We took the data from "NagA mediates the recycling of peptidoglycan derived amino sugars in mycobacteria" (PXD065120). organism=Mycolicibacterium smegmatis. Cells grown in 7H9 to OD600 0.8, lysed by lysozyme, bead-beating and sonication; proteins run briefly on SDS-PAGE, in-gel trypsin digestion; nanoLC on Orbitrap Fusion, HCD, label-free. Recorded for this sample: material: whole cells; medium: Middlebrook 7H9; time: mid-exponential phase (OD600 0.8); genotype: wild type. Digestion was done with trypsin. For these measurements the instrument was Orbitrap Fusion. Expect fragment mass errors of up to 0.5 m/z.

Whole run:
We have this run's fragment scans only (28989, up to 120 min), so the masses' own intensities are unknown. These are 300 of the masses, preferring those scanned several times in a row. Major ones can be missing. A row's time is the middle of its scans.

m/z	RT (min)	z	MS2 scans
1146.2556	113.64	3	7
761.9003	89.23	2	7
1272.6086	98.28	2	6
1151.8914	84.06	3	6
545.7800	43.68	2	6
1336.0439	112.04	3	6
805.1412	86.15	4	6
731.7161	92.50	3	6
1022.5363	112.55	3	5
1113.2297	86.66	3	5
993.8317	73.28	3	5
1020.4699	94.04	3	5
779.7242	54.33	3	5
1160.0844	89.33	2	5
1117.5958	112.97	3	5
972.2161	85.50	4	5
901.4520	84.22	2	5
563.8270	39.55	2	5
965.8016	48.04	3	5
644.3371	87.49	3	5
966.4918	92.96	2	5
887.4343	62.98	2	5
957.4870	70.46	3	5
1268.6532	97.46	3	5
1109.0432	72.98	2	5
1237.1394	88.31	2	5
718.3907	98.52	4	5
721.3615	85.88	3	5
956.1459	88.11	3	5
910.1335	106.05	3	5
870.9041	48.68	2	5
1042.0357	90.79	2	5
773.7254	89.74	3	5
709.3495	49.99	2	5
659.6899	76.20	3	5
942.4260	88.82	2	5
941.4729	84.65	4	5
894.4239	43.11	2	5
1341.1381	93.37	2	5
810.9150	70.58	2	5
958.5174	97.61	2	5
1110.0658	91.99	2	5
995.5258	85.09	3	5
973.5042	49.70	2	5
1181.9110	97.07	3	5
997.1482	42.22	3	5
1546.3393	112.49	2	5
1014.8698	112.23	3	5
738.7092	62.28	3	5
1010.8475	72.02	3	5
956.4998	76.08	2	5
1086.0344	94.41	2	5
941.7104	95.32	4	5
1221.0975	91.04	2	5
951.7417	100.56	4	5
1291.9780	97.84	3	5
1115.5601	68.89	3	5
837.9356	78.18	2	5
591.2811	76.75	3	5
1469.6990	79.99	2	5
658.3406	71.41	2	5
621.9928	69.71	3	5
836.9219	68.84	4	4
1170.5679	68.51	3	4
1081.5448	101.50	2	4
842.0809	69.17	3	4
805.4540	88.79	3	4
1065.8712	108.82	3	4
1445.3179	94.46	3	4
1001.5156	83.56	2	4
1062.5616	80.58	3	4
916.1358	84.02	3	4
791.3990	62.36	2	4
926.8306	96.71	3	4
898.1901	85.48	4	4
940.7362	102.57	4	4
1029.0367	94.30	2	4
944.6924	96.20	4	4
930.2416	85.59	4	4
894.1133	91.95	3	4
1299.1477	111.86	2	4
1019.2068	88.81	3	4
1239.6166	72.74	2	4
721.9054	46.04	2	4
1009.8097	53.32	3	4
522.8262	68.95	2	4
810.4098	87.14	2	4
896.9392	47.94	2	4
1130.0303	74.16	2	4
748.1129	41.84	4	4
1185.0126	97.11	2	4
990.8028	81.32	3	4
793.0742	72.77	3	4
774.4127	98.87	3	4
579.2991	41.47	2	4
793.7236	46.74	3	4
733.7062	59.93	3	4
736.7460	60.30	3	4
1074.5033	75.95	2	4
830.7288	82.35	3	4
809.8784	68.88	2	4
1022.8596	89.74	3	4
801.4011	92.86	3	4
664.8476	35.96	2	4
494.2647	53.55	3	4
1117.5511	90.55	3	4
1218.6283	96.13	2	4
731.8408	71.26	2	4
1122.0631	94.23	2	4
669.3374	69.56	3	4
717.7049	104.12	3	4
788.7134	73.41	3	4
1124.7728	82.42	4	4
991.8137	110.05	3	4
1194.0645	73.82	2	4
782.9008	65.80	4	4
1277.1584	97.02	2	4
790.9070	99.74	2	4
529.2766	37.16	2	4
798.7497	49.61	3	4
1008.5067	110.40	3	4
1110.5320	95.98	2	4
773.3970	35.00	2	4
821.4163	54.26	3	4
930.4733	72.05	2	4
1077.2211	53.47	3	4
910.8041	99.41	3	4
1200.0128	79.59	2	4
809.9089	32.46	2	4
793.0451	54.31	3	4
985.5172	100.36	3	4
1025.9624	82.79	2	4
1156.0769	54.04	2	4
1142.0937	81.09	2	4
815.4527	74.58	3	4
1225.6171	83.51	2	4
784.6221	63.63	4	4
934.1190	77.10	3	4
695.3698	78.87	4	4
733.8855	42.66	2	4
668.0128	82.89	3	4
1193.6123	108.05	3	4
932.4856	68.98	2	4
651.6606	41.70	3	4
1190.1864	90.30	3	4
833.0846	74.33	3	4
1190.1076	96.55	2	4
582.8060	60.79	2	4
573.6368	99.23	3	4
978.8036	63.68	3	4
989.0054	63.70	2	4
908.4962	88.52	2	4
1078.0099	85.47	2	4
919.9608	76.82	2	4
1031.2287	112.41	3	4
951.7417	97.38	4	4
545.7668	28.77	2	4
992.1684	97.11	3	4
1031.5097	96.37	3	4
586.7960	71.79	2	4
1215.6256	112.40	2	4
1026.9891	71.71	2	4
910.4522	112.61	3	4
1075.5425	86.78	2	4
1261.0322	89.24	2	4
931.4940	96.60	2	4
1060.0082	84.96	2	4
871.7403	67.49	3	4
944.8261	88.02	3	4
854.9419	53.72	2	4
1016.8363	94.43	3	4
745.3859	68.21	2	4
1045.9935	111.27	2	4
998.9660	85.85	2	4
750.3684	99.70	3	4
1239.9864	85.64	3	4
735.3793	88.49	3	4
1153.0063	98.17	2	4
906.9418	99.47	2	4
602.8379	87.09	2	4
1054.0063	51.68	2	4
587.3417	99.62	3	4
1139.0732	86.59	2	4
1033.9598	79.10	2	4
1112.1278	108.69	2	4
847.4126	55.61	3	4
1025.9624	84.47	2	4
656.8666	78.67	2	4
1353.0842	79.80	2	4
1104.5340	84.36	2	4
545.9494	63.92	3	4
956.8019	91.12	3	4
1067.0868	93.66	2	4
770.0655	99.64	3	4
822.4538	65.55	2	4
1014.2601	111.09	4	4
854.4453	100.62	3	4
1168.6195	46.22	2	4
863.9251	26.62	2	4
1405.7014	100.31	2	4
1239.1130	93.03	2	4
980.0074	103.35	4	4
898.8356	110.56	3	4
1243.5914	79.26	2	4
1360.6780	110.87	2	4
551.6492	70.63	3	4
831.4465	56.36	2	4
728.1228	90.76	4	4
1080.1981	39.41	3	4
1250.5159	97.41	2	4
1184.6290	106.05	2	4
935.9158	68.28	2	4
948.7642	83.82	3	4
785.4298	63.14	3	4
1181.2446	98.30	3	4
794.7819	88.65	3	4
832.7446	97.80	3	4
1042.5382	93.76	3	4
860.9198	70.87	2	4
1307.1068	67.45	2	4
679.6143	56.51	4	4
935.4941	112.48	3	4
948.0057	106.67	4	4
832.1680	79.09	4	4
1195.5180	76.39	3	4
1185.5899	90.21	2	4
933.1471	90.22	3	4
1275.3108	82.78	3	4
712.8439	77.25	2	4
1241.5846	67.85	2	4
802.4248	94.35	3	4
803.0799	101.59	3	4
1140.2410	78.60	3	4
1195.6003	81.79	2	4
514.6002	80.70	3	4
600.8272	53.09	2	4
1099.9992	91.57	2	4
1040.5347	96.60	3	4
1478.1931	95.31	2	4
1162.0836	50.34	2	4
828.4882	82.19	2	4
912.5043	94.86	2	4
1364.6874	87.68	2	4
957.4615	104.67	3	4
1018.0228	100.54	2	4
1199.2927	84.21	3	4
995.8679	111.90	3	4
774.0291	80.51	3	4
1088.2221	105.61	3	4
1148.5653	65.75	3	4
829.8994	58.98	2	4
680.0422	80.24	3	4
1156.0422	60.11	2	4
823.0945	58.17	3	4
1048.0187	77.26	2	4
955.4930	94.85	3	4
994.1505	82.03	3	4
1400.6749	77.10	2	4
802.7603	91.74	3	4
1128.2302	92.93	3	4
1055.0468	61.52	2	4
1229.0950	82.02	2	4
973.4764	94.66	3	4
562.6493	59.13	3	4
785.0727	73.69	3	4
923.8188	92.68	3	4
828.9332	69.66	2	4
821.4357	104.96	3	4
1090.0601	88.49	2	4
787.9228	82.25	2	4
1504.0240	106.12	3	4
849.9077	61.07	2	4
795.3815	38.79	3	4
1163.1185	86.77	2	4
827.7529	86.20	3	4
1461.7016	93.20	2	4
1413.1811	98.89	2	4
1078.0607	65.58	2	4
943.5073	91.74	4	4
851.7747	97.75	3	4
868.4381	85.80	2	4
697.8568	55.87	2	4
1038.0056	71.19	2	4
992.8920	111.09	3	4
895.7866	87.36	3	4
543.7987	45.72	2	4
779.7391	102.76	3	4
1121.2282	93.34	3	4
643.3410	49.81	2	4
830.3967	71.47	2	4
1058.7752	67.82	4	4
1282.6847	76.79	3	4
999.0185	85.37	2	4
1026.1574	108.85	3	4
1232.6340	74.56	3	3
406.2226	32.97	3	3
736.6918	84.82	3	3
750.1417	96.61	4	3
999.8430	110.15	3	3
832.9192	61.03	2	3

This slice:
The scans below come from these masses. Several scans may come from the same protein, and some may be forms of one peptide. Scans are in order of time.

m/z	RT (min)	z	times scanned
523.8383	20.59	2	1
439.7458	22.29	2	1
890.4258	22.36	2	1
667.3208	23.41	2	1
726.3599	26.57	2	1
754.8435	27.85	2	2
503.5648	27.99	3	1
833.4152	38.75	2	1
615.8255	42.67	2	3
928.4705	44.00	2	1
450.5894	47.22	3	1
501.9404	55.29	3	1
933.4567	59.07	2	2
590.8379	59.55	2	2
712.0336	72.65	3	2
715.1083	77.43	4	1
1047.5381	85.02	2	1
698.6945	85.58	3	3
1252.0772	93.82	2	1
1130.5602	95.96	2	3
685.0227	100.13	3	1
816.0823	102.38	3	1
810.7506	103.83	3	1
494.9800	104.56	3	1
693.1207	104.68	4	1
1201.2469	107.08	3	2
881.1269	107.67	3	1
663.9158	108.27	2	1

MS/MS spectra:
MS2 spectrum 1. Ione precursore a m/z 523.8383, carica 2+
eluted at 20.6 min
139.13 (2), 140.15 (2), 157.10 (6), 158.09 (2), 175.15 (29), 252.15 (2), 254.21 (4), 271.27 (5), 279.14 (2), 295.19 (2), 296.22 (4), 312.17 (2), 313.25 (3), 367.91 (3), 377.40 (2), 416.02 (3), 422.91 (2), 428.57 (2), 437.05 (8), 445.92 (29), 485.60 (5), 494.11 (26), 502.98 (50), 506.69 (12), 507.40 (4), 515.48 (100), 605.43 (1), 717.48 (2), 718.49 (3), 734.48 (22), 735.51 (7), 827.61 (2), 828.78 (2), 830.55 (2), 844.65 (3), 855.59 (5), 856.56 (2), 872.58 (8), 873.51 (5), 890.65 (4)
Leading candidate: RRPVLIHR - 99%
Assignments:
175.15	y1
312.17	y2
734.48	y6
367.91	y6++
890.65	y7
445.92	y7++
313.25	b2
735.51	b6
872.58	b7
437.05	b7++
157.10	y1-H2O
296.22	b2-NH3
605.43	b5-NH3
718.49	b6-NH3
855.59	b7-NH3
844.65	a7
856.56	b7-NH3 isotope

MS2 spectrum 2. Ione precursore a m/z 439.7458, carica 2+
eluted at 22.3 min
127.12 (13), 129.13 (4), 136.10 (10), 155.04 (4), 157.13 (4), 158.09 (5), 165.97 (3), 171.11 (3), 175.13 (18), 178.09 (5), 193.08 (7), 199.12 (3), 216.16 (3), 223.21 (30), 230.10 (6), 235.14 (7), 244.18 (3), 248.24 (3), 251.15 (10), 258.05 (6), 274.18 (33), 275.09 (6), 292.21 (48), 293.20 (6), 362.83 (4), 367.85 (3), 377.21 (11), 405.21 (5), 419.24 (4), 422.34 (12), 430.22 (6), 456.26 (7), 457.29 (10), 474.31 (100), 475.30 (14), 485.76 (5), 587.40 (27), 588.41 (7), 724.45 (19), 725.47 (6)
Leading candidate: GPHIPTTR - 99%
Assignments:
175.13	y1
377.21	y3
474.31	y4
587.40	y5
724.45	y6
362.83	y6++
155.04	b2
292.21	b3
405.21	b4
157.13	y1-H2O
158.09	y1-NH3
456.26	y4-H2O
457.29	y4-NH3
274.18	b3-H2O
127.12	a2
475.30	y4 isotope
588.41	y5 isotope
725.47	y6 isotope

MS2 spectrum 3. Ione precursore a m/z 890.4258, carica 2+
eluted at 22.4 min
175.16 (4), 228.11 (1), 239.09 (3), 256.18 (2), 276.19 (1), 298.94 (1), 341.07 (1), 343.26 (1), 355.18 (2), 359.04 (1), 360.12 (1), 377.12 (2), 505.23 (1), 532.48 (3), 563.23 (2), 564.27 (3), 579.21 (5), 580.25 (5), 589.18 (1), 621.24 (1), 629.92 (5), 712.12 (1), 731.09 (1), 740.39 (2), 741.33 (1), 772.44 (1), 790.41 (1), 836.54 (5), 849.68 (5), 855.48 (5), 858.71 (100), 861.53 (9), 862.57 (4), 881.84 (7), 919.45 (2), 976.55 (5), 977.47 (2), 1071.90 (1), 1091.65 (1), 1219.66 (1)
Leading candidate: VRGM[+15.9949]TQDDAHIYTTR - 99%
Assignments:
175.16	y1
276.19	y2
861.53	y7
976.55	y8
256.18	b2
919.45	b8
564.27	b10++
239.09	b2-NH3
862.57	y7 isotope
977.47	y8 isotope

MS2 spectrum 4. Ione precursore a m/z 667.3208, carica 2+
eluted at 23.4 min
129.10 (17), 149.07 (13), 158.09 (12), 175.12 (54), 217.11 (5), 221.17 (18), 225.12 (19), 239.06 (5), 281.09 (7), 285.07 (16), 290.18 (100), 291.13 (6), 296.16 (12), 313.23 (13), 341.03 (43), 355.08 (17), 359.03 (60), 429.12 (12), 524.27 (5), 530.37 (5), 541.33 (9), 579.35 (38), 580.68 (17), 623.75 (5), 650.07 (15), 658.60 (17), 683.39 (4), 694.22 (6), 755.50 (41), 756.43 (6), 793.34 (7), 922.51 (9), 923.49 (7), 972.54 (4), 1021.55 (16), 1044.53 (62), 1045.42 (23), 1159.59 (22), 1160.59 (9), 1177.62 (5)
Leading candidate: GVRVEVDSSDDR - 99%
Assignments:
175.12	y1
290.18	y2
579.35	y5
694.22	y6
793.34	y7
922.51	y8
1021.55	y9
1177.62	y10
313.23	b3
541.33	b5
755.50	b7
1044.53	b10
1159.59	b11
158.09	y1-NH3
296.16	b3-NH3
524.27	b5-NH3
129.10	a2
658.60	precursor-H2O++
756.43	b7 isotope
923.49	y8 isotope
1045.42	b10 isotope

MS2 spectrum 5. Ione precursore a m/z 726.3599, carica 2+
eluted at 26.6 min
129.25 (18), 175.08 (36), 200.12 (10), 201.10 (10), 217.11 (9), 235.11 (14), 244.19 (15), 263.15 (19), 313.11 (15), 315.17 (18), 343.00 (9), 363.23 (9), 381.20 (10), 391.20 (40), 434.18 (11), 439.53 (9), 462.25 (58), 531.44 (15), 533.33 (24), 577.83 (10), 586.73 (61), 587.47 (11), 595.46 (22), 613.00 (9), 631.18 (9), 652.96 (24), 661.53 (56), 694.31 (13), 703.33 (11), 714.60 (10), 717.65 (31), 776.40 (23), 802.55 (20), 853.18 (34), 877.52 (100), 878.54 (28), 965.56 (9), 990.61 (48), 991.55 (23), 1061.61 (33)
Leading candidate: FDQAITDKASAER - 99%
Assignments:
175.08	y1
533.33	y5
661.53	y6
776.40	y7
877.52	y8
439.53	y8++
990.61	y9
1061.61	y10
531.44	y10++
595.46	y11++
652.96	y12++
263.15	b2
391.20	b3
235.11	a2
363.23	a3
434.18	a4
462.25	y4 or b4
717.65	precursor-H2O++
878.54	y8 isotope
991.55	y9 isotope

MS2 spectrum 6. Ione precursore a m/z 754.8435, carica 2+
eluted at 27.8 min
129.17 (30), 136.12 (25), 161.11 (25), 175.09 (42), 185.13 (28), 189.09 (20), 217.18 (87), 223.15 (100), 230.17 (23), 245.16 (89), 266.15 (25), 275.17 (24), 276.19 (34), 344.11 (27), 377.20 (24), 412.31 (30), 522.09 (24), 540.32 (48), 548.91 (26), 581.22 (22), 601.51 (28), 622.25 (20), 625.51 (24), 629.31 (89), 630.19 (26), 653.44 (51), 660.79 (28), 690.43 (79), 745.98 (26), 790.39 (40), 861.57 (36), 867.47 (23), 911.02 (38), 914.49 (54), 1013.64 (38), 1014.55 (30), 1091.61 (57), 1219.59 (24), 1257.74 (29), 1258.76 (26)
Compared with scan 3, the neutral mass is about 271.16 Da lighter. Recurring here: scan 3's y1, y2 and y7.
Leading candidate: GMTQDDAHIYTTR - 99%
Assignments:
175.09	y1
276.19	y2
377.20	y3
540.32	y4
653.44	y5
790.39	y6
861.57	y7
1091.61	y9
1219.59	y10
660.79	y11++
189.09	b2
601.51	y10-H2O++
161.11	a2
745.98	precursor-H2O++
136.12	immonium Y

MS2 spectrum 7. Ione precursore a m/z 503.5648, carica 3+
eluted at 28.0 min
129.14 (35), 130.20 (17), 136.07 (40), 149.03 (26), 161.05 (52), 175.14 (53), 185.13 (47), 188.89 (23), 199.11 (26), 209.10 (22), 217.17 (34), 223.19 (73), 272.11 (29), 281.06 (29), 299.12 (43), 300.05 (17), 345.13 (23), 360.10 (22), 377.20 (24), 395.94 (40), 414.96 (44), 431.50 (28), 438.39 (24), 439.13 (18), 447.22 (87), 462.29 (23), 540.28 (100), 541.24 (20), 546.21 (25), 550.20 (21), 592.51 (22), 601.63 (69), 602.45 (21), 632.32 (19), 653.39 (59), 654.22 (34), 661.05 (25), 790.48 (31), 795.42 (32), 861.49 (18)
The same neutral mass as scan 6, in a different charge state and at about the same time. Recurring here: scan 6's y1, y3, y4, y5, y6, y7 and y11++.
Leading candidate: GMTQDDAHIYTTR - 99%
Assignments:
175.14	y1
377.20	y3
540.28	y4
653.39	y5
790.48	y6
395.94	y6++
861.49	y7
431.50	y7++
546.21	y9++
661.05	y11++
360.10	b7++
272.11	b3-H2O
161.05	a2
136.07	immonium Y
541.24	y4 isotope

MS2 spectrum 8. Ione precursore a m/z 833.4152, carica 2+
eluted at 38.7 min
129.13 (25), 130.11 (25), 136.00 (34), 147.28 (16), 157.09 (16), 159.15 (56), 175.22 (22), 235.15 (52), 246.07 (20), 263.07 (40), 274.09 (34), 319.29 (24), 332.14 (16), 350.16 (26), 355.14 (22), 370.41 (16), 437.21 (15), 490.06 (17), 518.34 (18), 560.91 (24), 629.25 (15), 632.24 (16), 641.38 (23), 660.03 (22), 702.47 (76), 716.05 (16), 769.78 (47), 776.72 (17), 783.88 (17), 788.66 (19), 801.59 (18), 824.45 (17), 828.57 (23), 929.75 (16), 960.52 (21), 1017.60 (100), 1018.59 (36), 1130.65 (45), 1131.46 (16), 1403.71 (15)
Leading candidate: VYSWIGGDRPSETAK - 99%
Assignments:
147.28	y1
319.29	y3
632.24	y6
788.66	y7
960.52	y9
1017.60	y10
1130.65	y11
1403.71	y13
702.47	y13++
783.88	y14++
263.07	b2
350.16	b3
129.13	y1-H2O
130.11	y1-NH3
332.14	b3-H2O
235.15	a2
518.34	b4-H2O or y5-NH3
824.45	precursor-H2O++
136.00	immonium Y
159.15	immonium W
1018.59	y10 isotope
1131.46	y11 isotope

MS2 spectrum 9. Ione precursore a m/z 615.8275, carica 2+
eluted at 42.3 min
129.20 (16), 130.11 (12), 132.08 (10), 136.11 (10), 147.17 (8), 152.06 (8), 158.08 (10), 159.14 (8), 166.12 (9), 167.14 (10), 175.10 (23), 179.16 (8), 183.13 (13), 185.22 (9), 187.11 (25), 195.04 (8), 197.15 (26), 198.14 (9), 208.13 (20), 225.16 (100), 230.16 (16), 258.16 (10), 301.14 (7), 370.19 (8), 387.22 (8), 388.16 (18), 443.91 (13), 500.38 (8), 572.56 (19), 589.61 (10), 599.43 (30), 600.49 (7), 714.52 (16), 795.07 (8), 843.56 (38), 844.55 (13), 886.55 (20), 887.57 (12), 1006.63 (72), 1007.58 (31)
Leading candidate: SHYEDVLIVR - 99%
Assignments:
175.10	y1
387.22	y3
500.38	y4
599.43	y5
714.52	y6
843.56	y7
1006.63	y8
572.56	y9++
225.16	b2
388.16	b3
158.08	y1-NH3
208.13	b2-NH3
370.19	b3-H2O
197.15	a2
136.11	immonium Y
600.49	y5 isotope
844.55	y7 isotope
1007.58	y8 isotope

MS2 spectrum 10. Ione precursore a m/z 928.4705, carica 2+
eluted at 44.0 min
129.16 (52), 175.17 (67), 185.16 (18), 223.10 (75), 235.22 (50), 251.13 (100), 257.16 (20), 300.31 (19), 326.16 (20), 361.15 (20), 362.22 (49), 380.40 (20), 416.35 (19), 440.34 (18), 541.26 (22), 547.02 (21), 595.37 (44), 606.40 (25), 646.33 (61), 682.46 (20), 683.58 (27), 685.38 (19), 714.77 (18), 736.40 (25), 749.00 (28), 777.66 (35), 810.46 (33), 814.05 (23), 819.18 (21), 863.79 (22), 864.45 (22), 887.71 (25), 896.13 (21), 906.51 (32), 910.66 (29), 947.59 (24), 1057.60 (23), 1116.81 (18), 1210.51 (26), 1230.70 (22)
Leading candidate: HLEAGYEFVNTPHITK - 90%
Assignments:
361.15	y3
595.37	y5
810.46	y7
251.13	b2
380.40	b3
947.59	b8
129.16	y1-H2O
362.22	b3-H2O
223.10	a2

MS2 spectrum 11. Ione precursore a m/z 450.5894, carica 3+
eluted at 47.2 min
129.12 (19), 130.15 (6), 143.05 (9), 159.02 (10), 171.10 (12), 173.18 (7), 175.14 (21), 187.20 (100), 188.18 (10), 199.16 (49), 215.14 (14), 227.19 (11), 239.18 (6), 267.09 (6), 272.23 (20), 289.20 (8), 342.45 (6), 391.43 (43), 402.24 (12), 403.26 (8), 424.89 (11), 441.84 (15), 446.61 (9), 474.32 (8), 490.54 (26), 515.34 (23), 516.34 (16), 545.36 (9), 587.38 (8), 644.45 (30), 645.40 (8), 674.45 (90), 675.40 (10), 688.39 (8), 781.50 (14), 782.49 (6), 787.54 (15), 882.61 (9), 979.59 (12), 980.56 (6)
Leading candidate: TLGVPTHELLGGR - 99%
Assignments:
175.14	y1
289.20	y3
402.24	y4
515.34	y5
644.45	y6
781.50	y7
391.43	y7++
882.61	y8
441.84	y8++
979.59	y9
490.54	y9++
215.14	b2
272.23	b3
688.39	b7-H2O
187.20	a2
645.40	y6 isotope
782.49	y7 isotope
980.56	y9 isotope

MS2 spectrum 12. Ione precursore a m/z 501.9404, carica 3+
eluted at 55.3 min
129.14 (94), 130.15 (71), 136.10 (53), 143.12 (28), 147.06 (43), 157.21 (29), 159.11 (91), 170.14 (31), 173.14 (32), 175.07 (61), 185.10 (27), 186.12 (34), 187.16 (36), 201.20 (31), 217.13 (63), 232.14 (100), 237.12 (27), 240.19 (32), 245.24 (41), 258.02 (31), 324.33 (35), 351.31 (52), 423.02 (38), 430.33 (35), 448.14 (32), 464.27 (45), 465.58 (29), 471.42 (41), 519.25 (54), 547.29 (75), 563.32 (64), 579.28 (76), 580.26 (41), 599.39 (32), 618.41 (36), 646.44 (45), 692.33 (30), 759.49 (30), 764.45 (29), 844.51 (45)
Leading candidate: VHNLVPPEVWSAR - 99%
Assignments:
175.07	y1
519.25	y4
618.41	y5
844.51	y7
423.02	y7++
471.42	y8++
237.12	b2
351.31	b3
464.27	b4
563.32	b5
157.21	y1-H2O
159.11	immonium W

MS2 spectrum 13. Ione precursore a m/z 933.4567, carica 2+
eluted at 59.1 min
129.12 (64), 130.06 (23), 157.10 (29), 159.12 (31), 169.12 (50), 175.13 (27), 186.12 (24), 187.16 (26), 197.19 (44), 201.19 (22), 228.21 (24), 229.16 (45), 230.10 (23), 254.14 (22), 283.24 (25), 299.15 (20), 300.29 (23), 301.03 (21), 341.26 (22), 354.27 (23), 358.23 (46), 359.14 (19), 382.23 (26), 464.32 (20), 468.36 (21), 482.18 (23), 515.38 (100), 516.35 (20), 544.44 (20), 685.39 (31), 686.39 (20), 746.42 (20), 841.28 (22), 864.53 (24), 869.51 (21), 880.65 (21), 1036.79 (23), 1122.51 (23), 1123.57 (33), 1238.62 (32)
Leading candidate: ANPVVM[+15.9949]DSSTYGLPVGSR - 99%
Assignments:
175.13	y1
515.38	y5
685.39	y7
1123.57	y11
1238.62	y12
841.28	y16++
186.12	b2
283.24	b3
382.23	b4
157.10	y1-H2O
169.12	b2-NH3
464.32	b5-NH3
354.27	a4
516.35	y5 isotope

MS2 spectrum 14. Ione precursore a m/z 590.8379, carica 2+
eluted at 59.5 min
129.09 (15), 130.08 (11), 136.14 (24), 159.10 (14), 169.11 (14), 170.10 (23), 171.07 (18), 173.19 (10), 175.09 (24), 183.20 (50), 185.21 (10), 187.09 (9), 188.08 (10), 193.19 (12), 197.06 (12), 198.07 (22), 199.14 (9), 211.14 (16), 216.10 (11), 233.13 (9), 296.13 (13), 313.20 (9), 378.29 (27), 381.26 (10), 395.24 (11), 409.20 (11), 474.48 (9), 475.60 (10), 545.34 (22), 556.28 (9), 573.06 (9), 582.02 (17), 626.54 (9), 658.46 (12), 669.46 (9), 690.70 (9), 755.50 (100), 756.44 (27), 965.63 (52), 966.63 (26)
Leading candidate: QSPIPIALGER - 99%
Assignments:
175.09	y1
545.34	y5
658.46	y6
755.50	y7
378.29	y7++
965.63	y9
216.10	b2
313.20	b3
198.07	b2-H2O
296.13	b3-NH3
409.20	b4-NH3
188.08	a2
474.48	y9-H2O++ or y4
582.02	precursor-H2O++
756.44	y7 isotope
966.63	y9 isotope

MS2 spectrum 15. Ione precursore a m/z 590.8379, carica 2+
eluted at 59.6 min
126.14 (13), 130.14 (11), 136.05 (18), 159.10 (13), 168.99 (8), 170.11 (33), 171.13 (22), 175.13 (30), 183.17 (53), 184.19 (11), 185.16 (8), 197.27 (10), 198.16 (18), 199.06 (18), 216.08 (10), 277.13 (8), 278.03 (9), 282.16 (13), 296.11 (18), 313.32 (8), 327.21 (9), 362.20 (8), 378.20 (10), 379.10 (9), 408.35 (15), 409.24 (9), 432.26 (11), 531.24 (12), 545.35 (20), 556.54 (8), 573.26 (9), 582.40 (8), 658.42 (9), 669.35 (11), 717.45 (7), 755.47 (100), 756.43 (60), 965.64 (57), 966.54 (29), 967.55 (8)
Same precursor as scan 14 and at about the same time. Shared peaks include that scan's b2, b3, y1, y5, y6, y7, y7++ and y9.
Leading candidate: QSPIPIALGER - 99%
Assignments:
175.13	y1
545.35	y5
658.42	y6
755.47	y7
378.20	y7++
965.64	y9
216.08	b2
313.32	b3
198.16	b2-H2O
296.11	b3-NH3
408.35	b4-H2O
756.43	y7 isotope
966.54	y9 isotope

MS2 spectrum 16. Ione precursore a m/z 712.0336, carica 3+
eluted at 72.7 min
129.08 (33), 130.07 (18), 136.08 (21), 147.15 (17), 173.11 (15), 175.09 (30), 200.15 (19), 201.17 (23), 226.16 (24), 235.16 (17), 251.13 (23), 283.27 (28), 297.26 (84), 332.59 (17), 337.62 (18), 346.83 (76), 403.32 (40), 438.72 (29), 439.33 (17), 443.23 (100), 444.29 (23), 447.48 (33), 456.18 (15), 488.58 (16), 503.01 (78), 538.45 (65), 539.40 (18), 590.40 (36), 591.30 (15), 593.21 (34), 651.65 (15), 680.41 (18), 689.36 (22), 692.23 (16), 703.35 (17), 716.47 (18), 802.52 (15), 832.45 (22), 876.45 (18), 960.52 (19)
Leading candidate: HSC[+57.0215]AHVLAQAVQELFPQAK - 99%
Assignments:
147.15	y1
443.23	y4
590.40	y5
703.35	y6
832.45	y7
960.52	y8
456.18	b4
593.21	b5
297.26	b5++
692.23	b6
346.83	b6++
403.32	b7++
876.45	b8
438.72	b8++
503.01	b9++
538.45	b10++
716.47	b13++
129.08	y1-H2O
200.15	y2-H2O
201.17	y2-NH3
444.29	y4 isotope
591.30	y5 isotope

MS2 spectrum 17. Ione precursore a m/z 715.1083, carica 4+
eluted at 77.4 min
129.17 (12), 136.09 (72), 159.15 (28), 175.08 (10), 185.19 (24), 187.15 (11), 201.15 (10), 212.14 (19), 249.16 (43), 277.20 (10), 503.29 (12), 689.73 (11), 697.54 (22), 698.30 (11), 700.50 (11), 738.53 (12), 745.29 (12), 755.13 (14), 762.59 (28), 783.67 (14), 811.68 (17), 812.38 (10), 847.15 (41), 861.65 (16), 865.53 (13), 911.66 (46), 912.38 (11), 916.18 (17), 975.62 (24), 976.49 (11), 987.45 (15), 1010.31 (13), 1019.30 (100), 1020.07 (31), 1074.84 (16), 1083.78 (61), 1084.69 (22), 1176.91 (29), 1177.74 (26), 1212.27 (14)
Leading candidate: IYGTAWESQEALDRHLELIEEAQR - 99%
Assignments:
175.08	y1
503.29	y4
745.29	y6
987.45	y8
697.54	y11++
755.13	y12++
811.68	y13++
847.15	y14++
911.66	y15++
975.62	y16++
1019.30	y17++
1083.78	y18++
1176.91	y19++
1212.27	y20++
277.20	b2
249.16	a2
136.09	immonium Y
159.15	immonium W

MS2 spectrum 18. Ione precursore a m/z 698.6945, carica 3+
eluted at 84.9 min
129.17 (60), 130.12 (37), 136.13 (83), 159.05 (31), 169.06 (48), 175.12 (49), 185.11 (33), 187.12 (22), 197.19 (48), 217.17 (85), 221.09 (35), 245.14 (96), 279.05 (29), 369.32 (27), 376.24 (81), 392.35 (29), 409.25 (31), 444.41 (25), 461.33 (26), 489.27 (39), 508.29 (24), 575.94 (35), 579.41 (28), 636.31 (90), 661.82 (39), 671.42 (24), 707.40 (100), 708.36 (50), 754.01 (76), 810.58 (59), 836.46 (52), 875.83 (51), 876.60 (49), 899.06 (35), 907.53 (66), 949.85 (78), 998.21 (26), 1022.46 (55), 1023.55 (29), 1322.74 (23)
Leading candidate: VPFMLLAGDKDAEAGAVSFR - 99%
Assignments:
175.12	y1
409.25	y3
508.29	y4
579.41	y5
636.31	y6
707.40	y7
836.46	y8
907.53	y9
1022.46	y10
575.94	y11++
1322.74	y13
661.82	y13++
754.01	y15++
810.58	y16++
875.83	y17++
949.85	y18++
998.21	y19++
197.19	b2
392.35	y3-NH3
169.06	a2
708.36	y7 isotope
1023.55	y10 isotope

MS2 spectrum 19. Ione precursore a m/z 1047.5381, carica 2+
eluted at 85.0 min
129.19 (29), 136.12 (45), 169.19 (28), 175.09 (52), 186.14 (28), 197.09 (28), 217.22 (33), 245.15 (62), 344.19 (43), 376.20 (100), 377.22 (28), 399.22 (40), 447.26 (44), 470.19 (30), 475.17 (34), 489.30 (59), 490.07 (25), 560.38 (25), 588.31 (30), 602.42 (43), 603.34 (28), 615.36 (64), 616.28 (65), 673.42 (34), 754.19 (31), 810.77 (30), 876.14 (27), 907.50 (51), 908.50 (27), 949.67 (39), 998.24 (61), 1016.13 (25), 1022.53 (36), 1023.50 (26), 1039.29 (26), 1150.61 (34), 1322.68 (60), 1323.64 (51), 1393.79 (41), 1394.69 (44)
The same neutral mass as scan 18, at another charge and at about the same time. Recurring here: that scan's y9, y10, y13, y15++, y16++, y17++, y18++ and y19++.
Leading candidate: VPFMLLAGDKDAEAGAVSFR - 99%
Assignments:
175.09	y1
907.50	y9
1022.53	y10
1150.61	y11
1322.68	y13
1393.79	y14
754.19	y15++
810.77	y16++
876.14	y17++
949.67	y18++
998.24	y19++
197.09	b2
344.19	b3
475.17	b4
588.31	b5
169.19	a2
447.26	a4
560.38	a5
673.42	a6
908.50	y9 isotope
1023.50	y10 isotope
1323.64	y13 isotope
1394.69	y14 isotope

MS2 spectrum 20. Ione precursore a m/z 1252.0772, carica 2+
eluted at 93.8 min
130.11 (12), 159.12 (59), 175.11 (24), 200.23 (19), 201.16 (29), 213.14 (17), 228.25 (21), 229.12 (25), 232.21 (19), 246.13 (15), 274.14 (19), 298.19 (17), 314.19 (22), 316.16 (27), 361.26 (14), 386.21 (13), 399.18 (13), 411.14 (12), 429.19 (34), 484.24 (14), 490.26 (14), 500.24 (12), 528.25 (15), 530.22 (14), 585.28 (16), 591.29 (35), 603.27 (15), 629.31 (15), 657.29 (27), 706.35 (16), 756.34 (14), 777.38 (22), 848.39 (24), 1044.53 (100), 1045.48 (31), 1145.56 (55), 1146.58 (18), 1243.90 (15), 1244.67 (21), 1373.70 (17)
Leading candidate: DLSWTPDTDVEVTPVAADTEEGR - 99%
Assignments:
175.11	y1
232.21	y2
361.26	y3
490.26	y4
591.29	y5
706.35	y6
777.38	y7
848.39	y8
1044.53	y10
1145.56	y11
1244.67	y12
1373.70	y13
229.12	b2
316.16	b3
603.27	b5
298.19	b3-H2O
484.24	b4-H2O
585.28	b5-H2O
201.16	a2
159.12	immonium W
1045.48	y10 isotope
1146.58	y11 isotope

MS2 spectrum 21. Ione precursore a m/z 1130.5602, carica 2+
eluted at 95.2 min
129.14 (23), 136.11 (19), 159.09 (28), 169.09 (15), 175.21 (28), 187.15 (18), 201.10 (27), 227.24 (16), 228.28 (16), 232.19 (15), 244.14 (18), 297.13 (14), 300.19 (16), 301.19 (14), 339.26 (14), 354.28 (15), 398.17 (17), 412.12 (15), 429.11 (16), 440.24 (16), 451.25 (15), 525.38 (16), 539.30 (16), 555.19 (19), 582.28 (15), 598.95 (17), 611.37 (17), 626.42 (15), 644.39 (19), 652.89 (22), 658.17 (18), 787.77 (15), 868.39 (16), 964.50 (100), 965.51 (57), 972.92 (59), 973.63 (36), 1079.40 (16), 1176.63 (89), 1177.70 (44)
Leading candidate: EVAEASGLDLVPDPGGAAFYGPK - 90%
Assignments:
244.14	y2
611.37	y5
964.50	y10
1079.40	y11
1176.63	y12
300.19	b3
429.11	b4
644.39	b7
129.14	y1-H2O
227.24	y2-NH3
626.42	b7-H2O
201.10	a2
136.11	immonium Y
965.51	y10 isotope
1177.70	y12 isotope

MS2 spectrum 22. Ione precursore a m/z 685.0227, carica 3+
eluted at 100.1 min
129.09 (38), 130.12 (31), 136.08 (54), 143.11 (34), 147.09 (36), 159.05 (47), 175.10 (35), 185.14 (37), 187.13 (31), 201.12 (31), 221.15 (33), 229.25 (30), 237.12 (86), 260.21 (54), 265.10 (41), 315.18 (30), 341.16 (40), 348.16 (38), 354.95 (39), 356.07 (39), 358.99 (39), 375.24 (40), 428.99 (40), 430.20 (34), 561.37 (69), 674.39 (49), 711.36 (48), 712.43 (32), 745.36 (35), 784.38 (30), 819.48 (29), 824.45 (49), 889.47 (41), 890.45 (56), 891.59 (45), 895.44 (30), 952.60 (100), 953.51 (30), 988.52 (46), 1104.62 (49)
Leading candidate: GGGIHMSALAGIDQALWDLK - 99%
Assignments:
147.09	y1
260.21	y2
375.24	y3
561.37	y4
674.39	y5
745.36	y6
988.52	y8
711.36	b8
824.45	b9
895.44	b10
129.09	y1-H2O
159.05	immonium W

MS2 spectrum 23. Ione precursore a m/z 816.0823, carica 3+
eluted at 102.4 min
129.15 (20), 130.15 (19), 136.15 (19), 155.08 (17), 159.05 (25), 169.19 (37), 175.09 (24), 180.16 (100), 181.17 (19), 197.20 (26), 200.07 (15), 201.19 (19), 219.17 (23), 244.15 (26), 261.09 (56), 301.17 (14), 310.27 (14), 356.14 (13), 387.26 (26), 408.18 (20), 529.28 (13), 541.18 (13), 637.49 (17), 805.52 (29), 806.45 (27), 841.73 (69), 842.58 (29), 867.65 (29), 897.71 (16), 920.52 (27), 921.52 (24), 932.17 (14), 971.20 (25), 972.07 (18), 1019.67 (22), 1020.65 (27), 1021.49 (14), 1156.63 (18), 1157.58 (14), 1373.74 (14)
Leading candidate: LM[+15.9949]FVEEPVLSEHVDGFVDVLR - 99%
Assignments:
175.09	y1
387.26	y3
301.17	y5++
805.52	y7
920.52	y8
1019.67	y9
1156.63	y10
529.28	y14+++
841.73	y15++
261.09	b2
408.18	b3
1157.58	y10 isotope

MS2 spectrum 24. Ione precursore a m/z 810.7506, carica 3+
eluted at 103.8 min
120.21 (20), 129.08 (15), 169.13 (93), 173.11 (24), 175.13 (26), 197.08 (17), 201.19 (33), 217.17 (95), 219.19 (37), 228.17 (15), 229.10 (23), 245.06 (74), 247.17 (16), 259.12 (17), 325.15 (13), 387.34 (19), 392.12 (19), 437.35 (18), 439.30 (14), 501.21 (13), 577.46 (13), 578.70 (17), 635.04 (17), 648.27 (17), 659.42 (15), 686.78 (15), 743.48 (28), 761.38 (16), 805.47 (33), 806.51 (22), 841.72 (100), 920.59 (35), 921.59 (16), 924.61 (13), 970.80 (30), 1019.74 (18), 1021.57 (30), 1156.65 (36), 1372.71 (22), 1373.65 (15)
Compared with scan 23, this peptide measures about 16.00 Da lighter. Shared peaks include that scan's y1, y3, y7, y8, y10 and y15++. Shifted by that mass: that scan's b2 to 245.06, b3 to 392.12.
Leading candidate: LMFVEEPVLSEHVDGFVDVLR - 99%
Assignments:
175.13	y1
387.34	y3
805.47	y7
920.59	y8
1156.65	y10
578.70	y10++
1372.71	y12
686.78	y12++
743.48	y13++
841.72	y15++
970.80	y17++
245.06	b2
392.12	b3
228.17	b2-NH3
217.17	a2
1019.74	y9 or y18++
120.21	immonium F
806.51	y7 isotope
921.59	y8 isotope
1373.65	y12 isotope

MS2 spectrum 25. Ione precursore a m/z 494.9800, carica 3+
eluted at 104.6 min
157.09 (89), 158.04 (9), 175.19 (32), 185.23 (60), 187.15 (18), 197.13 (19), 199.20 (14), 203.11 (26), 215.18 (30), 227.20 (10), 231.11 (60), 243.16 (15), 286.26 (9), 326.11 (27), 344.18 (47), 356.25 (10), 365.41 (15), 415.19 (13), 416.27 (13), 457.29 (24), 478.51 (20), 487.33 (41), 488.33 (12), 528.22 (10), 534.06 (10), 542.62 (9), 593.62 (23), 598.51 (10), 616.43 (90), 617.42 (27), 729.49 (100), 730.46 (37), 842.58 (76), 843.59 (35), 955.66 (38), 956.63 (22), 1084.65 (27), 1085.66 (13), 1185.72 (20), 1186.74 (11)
Leading candidate: LAITELLIEALKR - 99%
Assignments:
175.19	y1
487.33	y4
616.43	y5
729.49	y6
365.41	y6++
842.58	y7
955.66	y8
478.51	y8++
1084.65	y9
1185.72	y10
593.62	y10++
457.29	y12+++
185.23	b2
528.22	b5
286.26	y2-NH3
157.09	y1-H2O or a2
356.25	y6-H2O++ or y9-H2O+++
534.06	y9-H2O++ or b10++
488.33	y4 isotope
617.42	y5 isotope
730.46	y6 isotope
843.59	y7 isotope
956.63	y8 isotope
1085.66	y9 isotope
1186.74	y10 isotope

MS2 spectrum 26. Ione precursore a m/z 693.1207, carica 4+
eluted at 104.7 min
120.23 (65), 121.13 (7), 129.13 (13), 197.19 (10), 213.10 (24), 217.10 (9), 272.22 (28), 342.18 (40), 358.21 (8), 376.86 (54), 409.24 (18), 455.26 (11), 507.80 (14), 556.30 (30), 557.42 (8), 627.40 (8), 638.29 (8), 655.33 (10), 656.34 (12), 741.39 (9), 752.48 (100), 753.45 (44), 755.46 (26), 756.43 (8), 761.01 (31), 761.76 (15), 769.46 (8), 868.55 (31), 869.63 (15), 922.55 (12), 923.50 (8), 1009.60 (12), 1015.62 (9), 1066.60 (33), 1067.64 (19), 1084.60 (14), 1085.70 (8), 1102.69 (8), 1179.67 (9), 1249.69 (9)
Leading candidate: KLGVELDLFSFPDELGSGLPVFHPR - 99%
Assignments:
272.22	y2
409.24	y3
556.30	y4
655.33	y5
752.48	y6
376.86	y6++
922.55	y8
1009.60	y9
1066.60	y10
1179.67	y11
761.01	y14++
507.80	y14+++
755.46	b7
868.55	b8
1015.62	b9
1102.69	b10
638.29	y5-NH3
1084.60	b10-H2O
1249.69	b11 or b23++
120.23	immonium F
557.42	y4 isotope
753.45	y6 isotope
756.43	b7 isotope
869.63	b8 isotope
923.50	y8 isotope
1067.64	y10 isotope
1085.70	b10-H2O isotope

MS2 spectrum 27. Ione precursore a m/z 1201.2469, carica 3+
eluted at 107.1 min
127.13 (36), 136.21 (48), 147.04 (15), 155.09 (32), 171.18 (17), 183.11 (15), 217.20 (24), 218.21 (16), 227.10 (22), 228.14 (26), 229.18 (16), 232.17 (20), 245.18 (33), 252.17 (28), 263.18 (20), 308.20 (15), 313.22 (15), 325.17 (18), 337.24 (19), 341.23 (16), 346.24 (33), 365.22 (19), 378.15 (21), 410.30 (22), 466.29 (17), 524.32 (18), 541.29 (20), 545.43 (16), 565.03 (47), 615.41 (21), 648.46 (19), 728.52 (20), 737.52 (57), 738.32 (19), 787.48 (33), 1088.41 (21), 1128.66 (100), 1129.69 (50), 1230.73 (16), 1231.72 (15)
Leading candidate: LGIGPPITDGFYYDFDVEEPFTPEDLERLEK - 90%
Assignments:
147.04	y1
545.43	y4
787.48	y6
1128.66	y9
565.03	y9++
615.41	y10++
737.52	y12++
171.18	b2
341.23	b4
648.46	b7
313.22	a4
410.30	a5
136.21	immonium Y
1129.69	y9 isotope

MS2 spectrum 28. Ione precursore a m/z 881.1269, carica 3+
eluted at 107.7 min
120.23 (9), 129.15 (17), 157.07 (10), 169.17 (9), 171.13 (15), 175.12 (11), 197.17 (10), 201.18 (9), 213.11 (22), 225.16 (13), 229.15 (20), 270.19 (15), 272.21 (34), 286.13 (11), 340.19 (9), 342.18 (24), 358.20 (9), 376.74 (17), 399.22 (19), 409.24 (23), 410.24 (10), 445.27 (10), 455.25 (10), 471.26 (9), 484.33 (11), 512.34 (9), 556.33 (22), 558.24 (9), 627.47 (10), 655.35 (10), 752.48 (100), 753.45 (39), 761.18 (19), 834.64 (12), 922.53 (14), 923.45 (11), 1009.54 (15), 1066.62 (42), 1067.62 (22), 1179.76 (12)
Against scan 26, the neutral mass is about 128.09 Da lighter. Shared peaks include that scan's y5, y6, y6++, y8, y9, y10, y11 and y14++. Shifted by that mass: scan 26's b7 to 627.47 (b6 here).
Leading candidate: LGVELDLFSFPDELGSGLPVFHPR - 99%
Assignments:
175.12	y1
272.21	y2
409.24	y3
556.33	y4
655.35	y5
752.48	y6
376.74	y6++
922.53	y8
1009.54	y9
1066.62	y10
1179.76	y11
761.18	y14++
834.64	y15++
171.13	b2
270.19	b3
399.22	b4
512.34	b5
627.47	b6
157.07	y1-H2O
484.33	a5
120.23	immonium F
753.45	y6 isotope
1067.62	y10 isotope

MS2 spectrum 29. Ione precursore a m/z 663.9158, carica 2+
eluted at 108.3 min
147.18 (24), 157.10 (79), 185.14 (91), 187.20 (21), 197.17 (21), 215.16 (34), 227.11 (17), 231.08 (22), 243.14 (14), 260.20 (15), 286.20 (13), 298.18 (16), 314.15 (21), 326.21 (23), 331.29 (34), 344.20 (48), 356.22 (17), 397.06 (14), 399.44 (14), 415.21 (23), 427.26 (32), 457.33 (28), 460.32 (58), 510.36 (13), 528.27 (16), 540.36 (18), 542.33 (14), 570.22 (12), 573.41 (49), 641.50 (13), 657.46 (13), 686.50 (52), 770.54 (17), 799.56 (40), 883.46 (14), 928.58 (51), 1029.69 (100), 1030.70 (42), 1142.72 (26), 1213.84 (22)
Relative to scan 25, the neutral mass is about 156.10 Da lighter. Recurring here: that scan's b2 and b5. Shifted by that mass: that scan's y4 to 331.29 (y3 here), y5 to 460.32 (y4 here), y6 to 573.41 (y5 here), y7 to 686.50 (y6 here), y8 to 799.56 (y7 here).
Leading candidate: LAITELLIEALK - 99%
Assignments:
147.18	y1
260.20	y2
331.29	y3
460.32	y4
573.41	y5
686.50	y6
344.20	y6++
799.56	y7
928.58	y8
1029.69	y9
1142.72	y10
1213.84	y11
185.14	b2
298.18	b3
399.44	b4
528.27	b5
641.50	b6
243.14	y2-NH3
510.36	b5-H2O
157.10	a2
1030.70	y9 isotope

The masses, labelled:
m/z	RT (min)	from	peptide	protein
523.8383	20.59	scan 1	RRPVLIHR	thrS
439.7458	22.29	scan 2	GPHIPTTR	thrS
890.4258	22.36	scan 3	VRGM[+15.9949]TQDDAHIYTTR	thrS
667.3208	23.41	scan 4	GVRVEVDSSDDR	thrS
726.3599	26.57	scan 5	FDQAITDKASAER	ErfK/YbiS/YcfS/YnhG family protein (A0QS24)
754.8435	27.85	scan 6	GMTQDDAHIYTTR	thrS
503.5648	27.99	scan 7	GMTQDDAHIYTTR	thrS
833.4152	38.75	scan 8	VYSWIGGDRPSETAK	Mandelate racemase/muconate lactonizing protein (Galactonate dehydratase) (I7GG66)
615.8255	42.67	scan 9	SHYEDVLIVR	Polyphosphate kinase-2-related domain-containing protein (I7FEU6)
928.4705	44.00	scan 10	HLEAGYEFVNTPHITK	thrS
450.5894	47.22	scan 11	TLGVPTHELLGGR	Mandelate racemase/muconate lactonizing protein (Galactonate dehydratase) (I7GG66)
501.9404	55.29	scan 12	VHNLVPPEVWSAR	Polyphosphate kinase-2-related domain-containing protein (I7FEU6)
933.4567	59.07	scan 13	ANPVVM[+15.9949]DSSTYGLPVGSR	ErfK/YbiS/YcfS/YnhG family protein (A0QS24)
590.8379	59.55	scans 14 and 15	QSPIPIALGER	Mandelate racemase/muconate lactonizing protein (Galactonate dehydratase) (I7GG66)
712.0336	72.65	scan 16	HSC[+57.0215]AHVLAQAVQELFPQAK	thrS
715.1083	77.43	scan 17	IYGTAWESQEALDRHLELIEEAQR	thrS
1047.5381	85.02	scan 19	VPFMLLAGDKDAEAGAVSFR	thrS
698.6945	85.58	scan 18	VPFMLLAGDKDAEAGAVSFR	thrS
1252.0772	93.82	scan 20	DLSWTPDTDVEVTPVAADTEEGR	thrS
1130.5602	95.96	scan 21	EVAEASGLDLVPDPGGAAFYGPK	thrS
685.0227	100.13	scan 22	GGGIHMSALAGIDQALWDLK	Mandelate racemase/muconate lactonizing protein (Galactonate dehydratase) (I7GG66)
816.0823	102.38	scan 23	LM[+15.9949]FVEEPVLSEHVDGFVDVLR	Mandelate racemase/muconate lactonizing protein (Galactonate dehydratase) (I7GG66)
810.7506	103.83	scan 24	LMFVEEPVLSEHVDGFVDVLR	Mandelate racemase/muconate lactonizing protein (Galactonate dehydratase) (I7GG66)
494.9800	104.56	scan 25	LAITELLIEALKR	Polyphosphate kinase-2-related domain-containing protein (I7FEU6)
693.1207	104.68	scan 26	KLGVELDLFSFPDELGSGLPVFHPR	thrS
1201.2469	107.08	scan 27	LGIGPPITDGFYYDFDVEEPFTPEDLERLEK	thrS
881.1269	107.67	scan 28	LGVELDLFSFPDELGSGLPVFHPR	thrS
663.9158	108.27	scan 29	LAITELLIEALK	Polyphosphate kinase-2-related domain-containing protein (I7FEU6)

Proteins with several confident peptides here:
- Scans 1, 2, 3, 4, 6, 7, 10, 16, 17, 18, 19, 20, 21, 26, 27 and 28: 14 peptides of Threonine--tRNA ligase (thrS, A0QWG2). These scans cover residues 51-73, 78-127, 202-209, 236-259, 264-288, 304-319, 408-422, 476-498, 538-545, 599-610 and 623-642 of its 684 residues.
- Scans 5 and 13: 2 peptides of ErfK/YbiS/YcfS/YnhG family protein (MSMEG_1322, A0QS24). These scans cover residues 177-189 and 311-328 of its 420 residues.
- Scans 8, 11, 14, 15, 22, 23 and 24: 5 peptides of Mandelate racemase/muconate lactonizing protein (Galactonate dehydratase) (MSMEI_6017, I7GG66). These scans cover residues 75-94, 97-109, 116-130 and 205-236 of its 382 residues.
- Scans 9, 12, 25 and 29: 4 peptides of Polyphosphate kinase-2-related domain-containing protein (MSMEI_0893, I7FEU6). These scans cover residues 151-173 and 265-277 of its 299 residues.